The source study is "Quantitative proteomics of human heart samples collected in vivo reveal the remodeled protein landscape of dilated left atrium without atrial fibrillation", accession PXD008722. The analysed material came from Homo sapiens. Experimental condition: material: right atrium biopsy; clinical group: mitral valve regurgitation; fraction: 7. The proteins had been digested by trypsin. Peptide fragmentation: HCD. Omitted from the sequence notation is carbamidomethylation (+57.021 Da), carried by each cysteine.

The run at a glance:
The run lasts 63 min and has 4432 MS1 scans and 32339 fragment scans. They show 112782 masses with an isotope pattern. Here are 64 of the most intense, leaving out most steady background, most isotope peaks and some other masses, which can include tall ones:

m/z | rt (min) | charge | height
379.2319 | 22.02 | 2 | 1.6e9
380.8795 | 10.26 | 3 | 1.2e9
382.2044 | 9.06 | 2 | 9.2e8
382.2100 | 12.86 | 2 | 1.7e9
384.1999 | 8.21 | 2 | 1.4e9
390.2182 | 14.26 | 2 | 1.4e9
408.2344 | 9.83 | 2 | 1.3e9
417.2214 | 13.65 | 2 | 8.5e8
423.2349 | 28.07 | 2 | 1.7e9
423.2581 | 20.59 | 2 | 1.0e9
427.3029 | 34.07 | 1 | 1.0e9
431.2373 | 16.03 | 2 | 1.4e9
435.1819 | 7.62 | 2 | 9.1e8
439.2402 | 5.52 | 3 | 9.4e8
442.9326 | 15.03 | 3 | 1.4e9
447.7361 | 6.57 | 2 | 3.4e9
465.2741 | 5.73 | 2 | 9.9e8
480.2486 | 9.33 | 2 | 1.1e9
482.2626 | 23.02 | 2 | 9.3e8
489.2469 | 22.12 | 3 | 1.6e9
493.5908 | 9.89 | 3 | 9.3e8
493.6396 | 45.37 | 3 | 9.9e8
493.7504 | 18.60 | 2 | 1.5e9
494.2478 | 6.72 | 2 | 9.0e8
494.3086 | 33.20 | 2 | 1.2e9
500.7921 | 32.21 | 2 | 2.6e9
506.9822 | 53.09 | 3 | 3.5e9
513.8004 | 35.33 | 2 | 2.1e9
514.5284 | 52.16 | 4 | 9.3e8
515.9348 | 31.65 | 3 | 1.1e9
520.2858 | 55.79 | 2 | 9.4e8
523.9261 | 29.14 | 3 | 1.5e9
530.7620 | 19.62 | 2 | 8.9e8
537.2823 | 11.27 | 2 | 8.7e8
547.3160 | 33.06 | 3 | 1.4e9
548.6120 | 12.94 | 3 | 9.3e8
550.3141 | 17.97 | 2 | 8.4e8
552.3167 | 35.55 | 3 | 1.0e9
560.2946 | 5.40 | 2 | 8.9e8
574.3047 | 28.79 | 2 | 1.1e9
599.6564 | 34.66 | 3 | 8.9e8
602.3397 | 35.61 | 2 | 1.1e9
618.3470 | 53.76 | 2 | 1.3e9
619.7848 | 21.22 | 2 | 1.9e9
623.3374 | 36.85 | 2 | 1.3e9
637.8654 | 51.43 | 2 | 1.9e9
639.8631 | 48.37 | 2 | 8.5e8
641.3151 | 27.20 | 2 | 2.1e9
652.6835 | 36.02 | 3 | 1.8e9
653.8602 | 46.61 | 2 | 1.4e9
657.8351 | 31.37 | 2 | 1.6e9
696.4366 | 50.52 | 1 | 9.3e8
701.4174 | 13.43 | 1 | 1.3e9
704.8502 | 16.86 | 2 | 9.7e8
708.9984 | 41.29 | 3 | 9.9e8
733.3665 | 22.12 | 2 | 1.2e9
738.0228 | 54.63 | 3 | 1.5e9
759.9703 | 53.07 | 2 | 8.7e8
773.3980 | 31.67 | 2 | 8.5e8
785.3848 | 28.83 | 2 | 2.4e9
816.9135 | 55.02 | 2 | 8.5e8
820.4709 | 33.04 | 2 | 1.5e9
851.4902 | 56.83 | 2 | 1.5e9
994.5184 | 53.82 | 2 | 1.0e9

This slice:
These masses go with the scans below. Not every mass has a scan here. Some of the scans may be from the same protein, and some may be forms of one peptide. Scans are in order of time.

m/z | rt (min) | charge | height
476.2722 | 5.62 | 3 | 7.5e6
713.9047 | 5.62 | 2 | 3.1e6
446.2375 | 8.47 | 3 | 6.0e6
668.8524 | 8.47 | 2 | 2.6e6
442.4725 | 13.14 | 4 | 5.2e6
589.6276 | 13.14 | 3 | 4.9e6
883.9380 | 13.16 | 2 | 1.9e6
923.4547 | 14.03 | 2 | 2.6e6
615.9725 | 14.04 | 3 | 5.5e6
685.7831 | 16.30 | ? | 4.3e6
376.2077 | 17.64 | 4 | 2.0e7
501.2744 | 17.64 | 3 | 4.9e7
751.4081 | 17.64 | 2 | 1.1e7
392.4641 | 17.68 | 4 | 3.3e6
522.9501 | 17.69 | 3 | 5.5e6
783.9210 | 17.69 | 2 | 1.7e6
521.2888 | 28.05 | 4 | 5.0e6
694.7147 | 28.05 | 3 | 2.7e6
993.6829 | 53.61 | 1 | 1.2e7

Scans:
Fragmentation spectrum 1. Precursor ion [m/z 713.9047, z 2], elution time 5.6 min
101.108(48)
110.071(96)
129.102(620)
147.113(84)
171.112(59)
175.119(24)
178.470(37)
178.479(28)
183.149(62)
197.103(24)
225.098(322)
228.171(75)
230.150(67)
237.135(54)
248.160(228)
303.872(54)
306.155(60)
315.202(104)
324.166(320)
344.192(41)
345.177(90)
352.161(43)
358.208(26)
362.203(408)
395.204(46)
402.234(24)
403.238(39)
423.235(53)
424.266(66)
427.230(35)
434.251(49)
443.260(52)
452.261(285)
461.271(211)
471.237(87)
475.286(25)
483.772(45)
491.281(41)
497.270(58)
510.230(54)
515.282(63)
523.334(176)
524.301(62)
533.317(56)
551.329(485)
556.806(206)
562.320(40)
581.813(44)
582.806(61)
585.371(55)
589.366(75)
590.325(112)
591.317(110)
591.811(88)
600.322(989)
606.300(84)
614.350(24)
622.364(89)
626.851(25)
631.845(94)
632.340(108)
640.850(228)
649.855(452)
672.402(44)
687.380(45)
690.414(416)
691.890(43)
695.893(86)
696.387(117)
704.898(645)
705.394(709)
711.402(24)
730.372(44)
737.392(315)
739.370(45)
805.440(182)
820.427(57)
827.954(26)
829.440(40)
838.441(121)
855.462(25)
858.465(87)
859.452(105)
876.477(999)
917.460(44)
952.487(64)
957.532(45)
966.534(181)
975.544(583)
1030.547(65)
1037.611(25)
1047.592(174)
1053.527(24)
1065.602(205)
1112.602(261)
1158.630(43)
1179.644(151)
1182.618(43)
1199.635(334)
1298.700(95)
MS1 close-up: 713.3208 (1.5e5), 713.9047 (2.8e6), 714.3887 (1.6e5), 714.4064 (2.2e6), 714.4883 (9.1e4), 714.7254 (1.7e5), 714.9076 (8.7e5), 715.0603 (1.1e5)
Putative peptide: KVSHVADTKVNTK
Posterior probability: 0.99
Source protein: Melanoma-associated antigen D2 (MAGED2, Q9UNF1)
Ions assigned:
147.113 → y1
248.160 → y2
362.203 → y3
461.271 → y4
589.366 → y5
690.414 → y6
805.440 → y7
876.477 → y8
975.544 → y9
1112.602 → y10
556.806 → y10^2
1199.635 → y11
600.322 → y11^2
1298.700 → y12
649.855 → y12^2
228.171 → b2
315.202 → b3
452.261 → b4
551.329 → b5
622.364 → b6
737.392 → b7
838.441 → b8
966.534 → b9
483.772 → b9^2
1065.602 → b10
1179.644 → b11
590.325 → b11^2
640.850 → b12^2
129.102 → y1-18
230.150 → y2-18
344.192 → y3-18
345.177 → y3-17
443.260 → y4-18
672.402 → y6-18
858.465 → y8-18
859.452 → y8-17
957.532 → y9-18
1182.618 → y11-17
591.317 → y11-18^2
591.811 → y11-17^2
434.251 → b4-18
820.427 → b8-18
1047.592 → b10-18
524.301 → b10-18^2
581.813 → b11-17^2
631.845 → b12-18^2
632.340 → b12-17^2
101.108 → a1
424.266 → a4
523.334 → a5
1037.611 → a10
704.898 → precursor-18^2
705.394 → precursor-17^2
171.112 → internal VA
197.103 → internal SH-28
225.098 → internal SH
237.135 → internal HV
306.155 → internal VSH-18
324.166 → internal VSH
395.204 → internal SHVA
423.235 → internal VSHV
110.071 → immonium H

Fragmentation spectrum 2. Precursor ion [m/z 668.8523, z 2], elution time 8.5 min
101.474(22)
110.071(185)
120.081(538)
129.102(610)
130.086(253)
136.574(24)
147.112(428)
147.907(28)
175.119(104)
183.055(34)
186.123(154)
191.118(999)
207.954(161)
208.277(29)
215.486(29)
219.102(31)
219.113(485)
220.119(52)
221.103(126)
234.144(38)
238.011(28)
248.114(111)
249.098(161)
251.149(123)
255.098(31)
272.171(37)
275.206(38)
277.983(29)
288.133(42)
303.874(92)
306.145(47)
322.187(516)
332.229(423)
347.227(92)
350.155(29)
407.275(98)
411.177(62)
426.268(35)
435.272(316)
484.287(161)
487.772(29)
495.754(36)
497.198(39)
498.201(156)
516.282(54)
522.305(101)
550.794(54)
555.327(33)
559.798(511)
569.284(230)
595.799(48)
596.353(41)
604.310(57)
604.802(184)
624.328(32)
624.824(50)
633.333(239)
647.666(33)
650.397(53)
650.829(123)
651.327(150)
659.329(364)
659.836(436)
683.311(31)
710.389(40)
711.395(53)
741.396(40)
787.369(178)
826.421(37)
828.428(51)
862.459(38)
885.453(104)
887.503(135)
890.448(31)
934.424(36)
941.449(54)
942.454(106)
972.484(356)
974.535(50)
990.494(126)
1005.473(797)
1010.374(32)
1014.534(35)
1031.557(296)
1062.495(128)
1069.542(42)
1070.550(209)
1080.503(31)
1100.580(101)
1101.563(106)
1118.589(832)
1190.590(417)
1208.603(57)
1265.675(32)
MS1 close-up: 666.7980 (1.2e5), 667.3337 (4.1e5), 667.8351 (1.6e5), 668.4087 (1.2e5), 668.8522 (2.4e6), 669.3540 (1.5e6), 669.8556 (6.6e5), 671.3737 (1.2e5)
Putative peptide: AFSGSGNRLDGKK
Posterior probability: 0.99
Source protein: Ubiquitin recognition factor in ER-associated degradation protein 1 (UFD1, Q92890)
Ions assigned:
147.112 → y1
275.206 → y2
332.229 → y3
887.503 → y8
974.535 → y9
487.772 → y9^2
1031.557 → y10
516.282 → y10^2
1118.589 → y11
559.798 → y11^2
633.333 → y12^2
219.113 → b2
306.145 → b3
890.448 → b9
1005.473 → b10
1062.495 → b11
1190.590 → b12
595.799 → b12^2
129.102 → y1-18
130.086 → y1-17
1014.534 → y10-17
1100.580 → y11-18
1101.563 → y11-17
550.794 → y11-18^2
624.328 → y12-18^2
624.824 → y12-17^2
288.133 → b3-18
191.118 → a2
186.123 → internal GK
120.081 → immonium F

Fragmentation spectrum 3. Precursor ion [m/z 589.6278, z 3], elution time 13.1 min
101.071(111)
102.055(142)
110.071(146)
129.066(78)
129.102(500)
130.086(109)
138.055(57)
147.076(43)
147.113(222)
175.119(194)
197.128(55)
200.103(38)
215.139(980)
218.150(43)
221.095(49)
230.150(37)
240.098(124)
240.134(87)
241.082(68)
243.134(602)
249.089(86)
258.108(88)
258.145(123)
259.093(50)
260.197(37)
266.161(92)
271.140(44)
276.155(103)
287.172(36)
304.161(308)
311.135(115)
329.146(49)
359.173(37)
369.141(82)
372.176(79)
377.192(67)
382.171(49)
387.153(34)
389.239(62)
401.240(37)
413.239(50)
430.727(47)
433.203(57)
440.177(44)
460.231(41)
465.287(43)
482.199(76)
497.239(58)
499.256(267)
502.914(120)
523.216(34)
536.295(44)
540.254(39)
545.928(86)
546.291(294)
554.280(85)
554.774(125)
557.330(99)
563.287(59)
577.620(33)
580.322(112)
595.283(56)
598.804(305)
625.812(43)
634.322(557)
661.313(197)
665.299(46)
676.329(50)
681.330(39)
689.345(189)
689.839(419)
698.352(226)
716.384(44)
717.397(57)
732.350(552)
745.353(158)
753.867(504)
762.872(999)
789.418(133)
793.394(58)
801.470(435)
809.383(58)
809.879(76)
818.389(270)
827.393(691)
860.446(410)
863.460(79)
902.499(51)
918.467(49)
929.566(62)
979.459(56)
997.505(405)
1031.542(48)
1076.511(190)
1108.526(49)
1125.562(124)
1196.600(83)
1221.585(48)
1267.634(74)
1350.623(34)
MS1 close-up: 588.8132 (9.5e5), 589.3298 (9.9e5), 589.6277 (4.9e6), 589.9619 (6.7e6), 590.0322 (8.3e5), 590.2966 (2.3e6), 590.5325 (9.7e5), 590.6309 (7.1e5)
Putative peptide: LEEQAAQHKADIEER
Posterior probability: 0.99
Source protein: Plectin (PLEC, Q15149)
Ions assigned:
175.119 → y1
304.161 → y2
433.203 → y3
546.291 → y4
661.313 → y5
732.350 → y6
860.446 → y7
430.727 → y7^2
997.505 → y8
499.256 → y8^2
1125.562 → y9
563.287 → y9^2
1196.600 → y10
598.804 → y10^2
1267.634 → y11
634.322 → y11^2
698.352 → y12^2
762.872 → y13^2
827.393 → y14^2
243.134 → b2
372.176 → b3
1221.585 → b11
554.280 → y9-18^2
554.774 → y9-17^2
625.812 → y11-17^2
689.345 → y12-18^2
689.839 → y12-17^2
753.867 → y13-18^2
818.389 → y14-18^2
215.139 → a2
200.103 → internal QA
240.098 → internal EQ-18
241.082 → internal EE-18
258.108 → internal EQ
259.093 → internal EE
266.161 → internal HK
271.140 → internal QAA
311.135 → internal EQA-18
329.146 → internal EQA
369.141 → internal EEQ-18
387.153 → internal EEQ
101.071 → immonium Q
102.055 → immonium E
110.071 → immonium H

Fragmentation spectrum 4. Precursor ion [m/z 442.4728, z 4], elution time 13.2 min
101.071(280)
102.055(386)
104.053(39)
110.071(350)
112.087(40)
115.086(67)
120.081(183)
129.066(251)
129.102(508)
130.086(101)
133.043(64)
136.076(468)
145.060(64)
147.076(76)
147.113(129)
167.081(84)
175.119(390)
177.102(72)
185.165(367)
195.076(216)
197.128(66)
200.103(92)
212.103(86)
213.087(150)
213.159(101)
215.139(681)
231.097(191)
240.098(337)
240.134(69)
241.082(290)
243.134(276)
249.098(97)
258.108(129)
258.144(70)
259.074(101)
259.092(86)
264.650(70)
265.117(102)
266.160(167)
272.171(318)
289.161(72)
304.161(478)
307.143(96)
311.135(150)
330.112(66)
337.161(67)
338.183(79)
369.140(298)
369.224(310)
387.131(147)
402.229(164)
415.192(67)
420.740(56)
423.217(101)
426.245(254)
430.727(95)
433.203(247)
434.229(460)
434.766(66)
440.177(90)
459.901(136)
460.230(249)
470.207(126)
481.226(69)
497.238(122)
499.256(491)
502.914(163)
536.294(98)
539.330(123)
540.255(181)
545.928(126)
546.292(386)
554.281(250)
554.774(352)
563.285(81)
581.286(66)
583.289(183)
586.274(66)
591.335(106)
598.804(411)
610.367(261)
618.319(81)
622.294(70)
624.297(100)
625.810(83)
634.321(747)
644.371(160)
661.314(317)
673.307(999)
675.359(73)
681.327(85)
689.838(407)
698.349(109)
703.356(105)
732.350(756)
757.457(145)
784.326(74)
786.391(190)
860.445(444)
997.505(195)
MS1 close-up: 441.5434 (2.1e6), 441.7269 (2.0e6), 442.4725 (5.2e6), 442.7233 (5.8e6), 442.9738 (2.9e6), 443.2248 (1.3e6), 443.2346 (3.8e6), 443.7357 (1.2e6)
The same neutral mass as scan 3, in a different charge state and at about the same time. Shared peaks include that scan's y7, y7^2, y8, y8^2, y9^2, y10^2, y11^2 and y12^2.
Putative peptide: LEEQAAQHKADIEER
Posterior probability: 0.99
Source protein: Plectin (PLEC, Q15149)
Ions assigned:
175.119 → y1
304.161 → y2
433.203 → y3
546.292 → y4
661.314 → y5
732.350 → y6
860.445 → y7
430.727 → y7^2
997.505 → y8
499.256 → y8^2
563.285 → y9^2
598.804 → y10^2
634.321 → y11^2
423.217 → y11^3
698.349 → y12^2
243.134 → b2
415.192 → y3-18
554.281 → y9-18^2
554.774 → y9-17^2
625.810 → y11-17^2
689.838 → y12-17^2
624.297 → b6-18
215.139 → a2
337.161 → internal AQH
101.071 → immonium Q
102.055 → immonium E
110.071 → immonium H
112.087 → immonium R-17

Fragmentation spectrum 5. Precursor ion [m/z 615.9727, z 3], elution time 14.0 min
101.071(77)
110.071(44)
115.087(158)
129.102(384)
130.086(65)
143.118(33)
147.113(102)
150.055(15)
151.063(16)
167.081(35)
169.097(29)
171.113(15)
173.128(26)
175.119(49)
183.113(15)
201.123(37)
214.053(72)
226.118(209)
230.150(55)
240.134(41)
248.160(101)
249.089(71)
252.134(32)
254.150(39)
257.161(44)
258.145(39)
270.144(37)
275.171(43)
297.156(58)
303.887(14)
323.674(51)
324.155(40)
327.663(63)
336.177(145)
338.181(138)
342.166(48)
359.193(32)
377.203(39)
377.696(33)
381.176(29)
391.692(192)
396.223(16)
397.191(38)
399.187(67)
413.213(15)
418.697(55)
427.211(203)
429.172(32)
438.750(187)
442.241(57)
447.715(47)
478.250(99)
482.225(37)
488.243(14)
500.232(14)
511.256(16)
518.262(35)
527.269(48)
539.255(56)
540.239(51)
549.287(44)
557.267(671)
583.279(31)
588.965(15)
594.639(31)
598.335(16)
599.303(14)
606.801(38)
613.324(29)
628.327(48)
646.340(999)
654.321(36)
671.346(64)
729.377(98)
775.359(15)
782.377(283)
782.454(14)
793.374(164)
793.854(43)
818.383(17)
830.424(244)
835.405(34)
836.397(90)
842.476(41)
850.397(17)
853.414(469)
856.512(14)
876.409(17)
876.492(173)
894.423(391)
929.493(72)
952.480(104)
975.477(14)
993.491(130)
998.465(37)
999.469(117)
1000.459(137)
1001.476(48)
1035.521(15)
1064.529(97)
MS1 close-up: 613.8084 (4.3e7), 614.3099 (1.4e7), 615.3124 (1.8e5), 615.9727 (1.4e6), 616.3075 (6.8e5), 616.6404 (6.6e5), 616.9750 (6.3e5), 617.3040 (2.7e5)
Putative peptide: KQNADPQAVTM(ox)PATETK
Posterior probability: 0.99
Source protein: Melanoma-associated antigen D2 (MAGED2, Q9UNF1)
Ions assigned:
147.113 → y1
248.160 → y2
377.203 → y3
478.250 → y4
549.287 → y5
646.340 → y6
323.674 → y6^2
793.374 → y7
397.191 → y7^2
894.423 → y8
447.715 → y8^2
993.491 → y9
1064.529 → y10
257.161 → b2
442.241 → b4
557.267 → b5
654.321 → b6
327.663 → b6^2
782.377 → b7
391.692 → b7^2
853.414 → b8
427.211 → b8^2
952.480 → b9
527.269 → b10^2
850.397 → b16^2
129.102 → y1-18
130.086 → y1-17
230.150 → y2-18
359.193 → y3-18
628.327 → y6-18
729.377 → y7-64
775.359 → y7-18
830.424 → y8-64
876.409 → y8-18
929.493 → y9-64
975.477 → y9-18
488.243 → y9-18^2
240.134 → b2-17
539.255 → b5-18
540.239 → b5-17
835.405 → b8-18
418.697 → b8-17^2
1035.521 → b10-18
518.262 → b10-18^2
594.639 → precursor-64^3
143.118 → internal AV-28
169.097 → internal PA
171.113 → internal AV
173.128 → internal VT-28
183.113 → internal VT-18
201.123 → internal VT
226.118 → internal PQ
249.089 → internal TM(ox)
252.134 → internal PAT-18
270.144 → internal PAT
297.156 → internal PQA
396.223 → internal PQAV
399.187 → internal PATE
429.172 → internal QNAD
500.232 → internal PATET
101.071 → immonium Q

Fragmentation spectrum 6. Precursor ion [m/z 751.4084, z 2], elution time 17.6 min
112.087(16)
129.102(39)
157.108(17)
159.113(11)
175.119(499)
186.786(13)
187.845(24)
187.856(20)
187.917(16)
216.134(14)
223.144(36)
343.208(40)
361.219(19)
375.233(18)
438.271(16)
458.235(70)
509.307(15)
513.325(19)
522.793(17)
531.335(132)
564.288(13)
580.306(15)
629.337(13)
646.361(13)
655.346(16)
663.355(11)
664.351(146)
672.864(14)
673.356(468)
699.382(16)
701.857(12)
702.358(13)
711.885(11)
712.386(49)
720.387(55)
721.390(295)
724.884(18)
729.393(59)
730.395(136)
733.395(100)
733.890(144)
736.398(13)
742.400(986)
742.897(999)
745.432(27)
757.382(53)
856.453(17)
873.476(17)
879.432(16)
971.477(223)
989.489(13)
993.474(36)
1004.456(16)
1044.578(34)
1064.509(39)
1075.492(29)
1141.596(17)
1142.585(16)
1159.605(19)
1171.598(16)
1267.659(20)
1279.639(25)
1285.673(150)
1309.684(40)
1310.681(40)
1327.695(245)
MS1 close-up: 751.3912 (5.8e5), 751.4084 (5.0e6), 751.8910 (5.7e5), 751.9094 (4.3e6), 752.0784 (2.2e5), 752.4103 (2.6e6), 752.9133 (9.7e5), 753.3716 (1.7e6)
Putative peptide: SVRDVAEVDTVRR
Posterior probability: 0.99
Source protein: Plectin (PLEC, Q15149)
Ions assigned:
175.119 → y1
531.335 → y4
646.361 → y5
745.432 → y6
1044.578 → y9
522.793 → y9^2
1159.605 → y10
580.306 → y10^2
343.208 → b3
458.235 → b4
757.382 → b7
856.453 → b8
971.477 → b9
1171.598 → b11
1327.695 → b12
664.351 → b12^2
157.108 → y1-18
513.325 → y4-18
629.337 → y5-17
1141.596 → y10-18
1142.585 → y10-17
699.382 → y12-17^2
1309.684 → b12-18
655.346 → b12-18^2
159.113 → a2
729.393 → a7
742.400 → precursor-18^2
742.897 → precursor-17^2
112.087 → immonium R-17
1310.681 → b12-18 iso1

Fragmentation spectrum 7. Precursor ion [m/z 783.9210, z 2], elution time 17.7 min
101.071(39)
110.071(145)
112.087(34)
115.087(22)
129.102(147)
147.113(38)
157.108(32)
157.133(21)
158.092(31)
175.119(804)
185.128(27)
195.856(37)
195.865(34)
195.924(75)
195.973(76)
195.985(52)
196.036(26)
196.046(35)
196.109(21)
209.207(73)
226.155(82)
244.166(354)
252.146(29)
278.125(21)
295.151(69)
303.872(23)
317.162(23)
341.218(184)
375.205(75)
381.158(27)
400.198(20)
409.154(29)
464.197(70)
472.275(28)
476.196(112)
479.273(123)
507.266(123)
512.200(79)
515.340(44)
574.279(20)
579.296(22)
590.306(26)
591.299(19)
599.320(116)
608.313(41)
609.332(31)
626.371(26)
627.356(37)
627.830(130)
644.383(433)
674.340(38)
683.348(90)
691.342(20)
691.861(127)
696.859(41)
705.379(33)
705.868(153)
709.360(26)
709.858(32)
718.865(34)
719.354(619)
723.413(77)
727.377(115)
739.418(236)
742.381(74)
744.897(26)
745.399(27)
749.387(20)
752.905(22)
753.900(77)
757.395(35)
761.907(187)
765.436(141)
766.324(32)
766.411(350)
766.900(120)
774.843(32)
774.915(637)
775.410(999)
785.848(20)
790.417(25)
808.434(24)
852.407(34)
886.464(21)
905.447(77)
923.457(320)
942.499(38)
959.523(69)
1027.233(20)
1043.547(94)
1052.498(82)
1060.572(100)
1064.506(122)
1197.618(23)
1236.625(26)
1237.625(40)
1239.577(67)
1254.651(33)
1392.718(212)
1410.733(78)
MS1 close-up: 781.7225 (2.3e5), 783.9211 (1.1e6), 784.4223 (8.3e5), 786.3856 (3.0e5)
Putative peptide: LAQGHTTVDELARR
Posterior probability: 0.99
Source protein: Plectin (PLEC, Q15149)
Ions assigned:
175.119 → y1
515.340 → y4
644.383 → y5
959.523 → y8
1060.572 → y9
1197.618 → y10
599.320 → y10^2
1254.651 → y11
627.830 → y11^2
691.861 → y12^2
727.377 → y13^2
185.128 → b2
507.266 → b5
608.313 → b6
709.360 → b7
808.434 → b8
923.457 → b9
1052.498 → b10
1236.625 → b12
1392.718 → b13
696.859 → b13^2
157.108 → y1-18
158.092 → y1-17
626.371 → y5-18
627.356 → y5-17
742.381 → y6-17
942.499 → y8-17
1043.547 → y9-17
1237.625 → y11-17
683.348 → y12-17^2
718.865 → y13-17^2
590.306 → b6-18
790.417 → b8-18
905.447 → b9-18
157.133 → a2
479.273 → a5
774.915 → precursor-18^2
775.410 → precursor-17^2
101.071 → immonium Q
110.071 → immonium H
112.087 → immonium R-17

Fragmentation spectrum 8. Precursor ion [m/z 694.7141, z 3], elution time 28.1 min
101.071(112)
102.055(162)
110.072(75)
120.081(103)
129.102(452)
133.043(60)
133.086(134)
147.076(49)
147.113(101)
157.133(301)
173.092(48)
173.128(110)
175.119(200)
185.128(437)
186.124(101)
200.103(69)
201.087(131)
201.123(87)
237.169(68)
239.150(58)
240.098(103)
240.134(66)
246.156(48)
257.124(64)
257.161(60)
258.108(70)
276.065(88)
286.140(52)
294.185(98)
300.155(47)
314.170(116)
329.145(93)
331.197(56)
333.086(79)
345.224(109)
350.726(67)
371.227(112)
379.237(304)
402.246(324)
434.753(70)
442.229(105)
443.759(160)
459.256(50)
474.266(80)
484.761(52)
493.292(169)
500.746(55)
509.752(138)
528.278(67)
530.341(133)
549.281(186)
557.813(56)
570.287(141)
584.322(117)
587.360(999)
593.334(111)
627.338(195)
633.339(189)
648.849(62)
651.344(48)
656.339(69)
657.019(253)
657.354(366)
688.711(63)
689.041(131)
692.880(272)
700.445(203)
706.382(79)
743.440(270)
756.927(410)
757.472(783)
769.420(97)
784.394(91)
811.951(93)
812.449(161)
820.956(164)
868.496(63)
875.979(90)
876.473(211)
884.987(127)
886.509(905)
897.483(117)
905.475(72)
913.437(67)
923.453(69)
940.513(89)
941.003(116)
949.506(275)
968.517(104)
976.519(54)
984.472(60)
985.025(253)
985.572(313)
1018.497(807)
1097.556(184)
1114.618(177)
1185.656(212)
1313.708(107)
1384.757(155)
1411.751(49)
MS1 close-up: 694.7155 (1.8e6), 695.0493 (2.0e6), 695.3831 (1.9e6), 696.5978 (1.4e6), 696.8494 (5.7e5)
Putative peptide: IAEQQKAQAEVEGLGKGVAR
Posterior probability: 0.99
Source protein: Plectin (PLEC, Q15149)
Ions assigned:
175.119 → y1
246.156 → y2
345.224 → y3
402.246 → y4
530.341 → y5
587.360 → y6
294.185 → y6^2
700.445 → y7
350.726 → y7^2
757.472 → y8
379.237 → y8^2
886.509 → y9
443.759 → y9^2
985.572 → y10
493.292 → y10^2
1114.618 → y11
557.813 → y11^2
1185.656 → y12
593.334 → y12^2
1313.708 → y13
1384.757 → y14
692.880 → y14^2
756.927 → y15^2
820.956 → y16^2
884.987 → y17^2
949.506 → y18^2
633.339 → y18^3
985.025 → y19^2
657.019 → y19^3
185.128 → b2
314.170 → b3
442.229 → b4
570.287 → b5
769.420 → b7
897.483 → b8
968.517 → b9
484.761 → b9^2
1097.556 → b10
549.281 → b10^2
257.161 → y5-17^2
868.496 → y9-18
434.753 → y9-18^2
584.322 → y12-18^2
648.849 → y13-17^2
811.951 → y16-18^2
812.449 → y16-17^2
875.979 → y17-18^2
876.473 → y17-17^2
976.519 → y19-17^2
157.133 → a2
940.513 → a9
688.711 → precursor-18^3
689.041 → precursor-17^3
173.092 → internal AE-28
186.124 → internal GK
200.103 → internal AQ
201.087 → internal AE
240.098 → internal EQ-18
257.124 → internal QQ
258.108 → internal EQ
286.140 → internal VEG
300.155 → internal AEV
329.145 → internal AEQ
101.071 → immonium Q
102.055 → immonium E
657.354 → y19^3 iso1

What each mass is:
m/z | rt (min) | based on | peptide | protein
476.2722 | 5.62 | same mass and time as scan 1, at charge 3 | KVSHVADTKVNTK | MAGED2
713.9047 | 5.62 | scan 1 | KVSHVADTKVNTK | MAGED2
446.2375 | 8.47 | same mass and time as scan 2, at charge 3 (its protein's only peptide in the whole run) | AFSGSGNRLDGKK | UFD1 (rests on one peptide)
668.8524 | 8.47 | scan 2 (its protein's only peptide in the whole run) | AFSGSGNRLDGKK | UFD1 (rests on one peptide)
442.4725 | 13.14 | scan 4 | LEEQAAQHKADIEER | PLEC
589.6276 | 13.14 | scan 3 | LEEQAAQHKADIEER | PLEC
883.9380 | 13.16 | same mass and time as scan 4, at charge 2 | LEEQAAQHKADIEER | PLEC
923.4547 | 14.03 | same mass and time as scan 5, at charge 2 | KQNADPQAVTM(ox)PATETK | MAGED2
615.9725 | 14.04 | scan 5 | KQNADPQAVTM(ox)PATETK | MAGED2
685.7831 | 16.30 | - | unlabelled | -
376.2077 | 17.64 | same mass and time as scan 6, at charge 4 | SVRDVAEVDTVRR | PLEC
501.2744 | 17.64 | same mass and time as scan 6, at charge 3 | SVRDVAEVDTVRR | PLEC
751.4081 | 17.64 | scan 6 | SVRDVAEVDTVRR | PLEC
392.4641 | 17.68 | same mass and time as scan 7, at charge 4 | LAQGHTTVDELARR | PLEC
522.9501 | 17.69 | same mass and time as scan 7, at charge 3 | LAQGHTTVDELARR | PLEC
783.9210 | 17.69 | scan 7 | LAQGHTTVDELARR | PLEC
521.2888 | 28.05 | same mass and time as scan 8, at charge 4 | IAEQQKAQAEVEGLGKGVAR | PLEC
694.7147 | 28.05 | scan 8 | IAEQQKAQAEVEGLGKGVAR | PLEC
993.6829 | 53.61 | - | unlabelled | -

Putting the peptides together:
- Scans 1 and 5: 2 peptides of Melanoma-associated antigen D2 (MAGED2, Q9UNF1). These scans cover residues 108-137 of its 606 residues.
- Scans 3, 4, 6, 7 and 8: 4 peptides of Plectin (PLEC, Q15149). These scans cover residues 1160-1179, 2017-2031, 2809-2822 and 3143-3155 of its 4684 residues.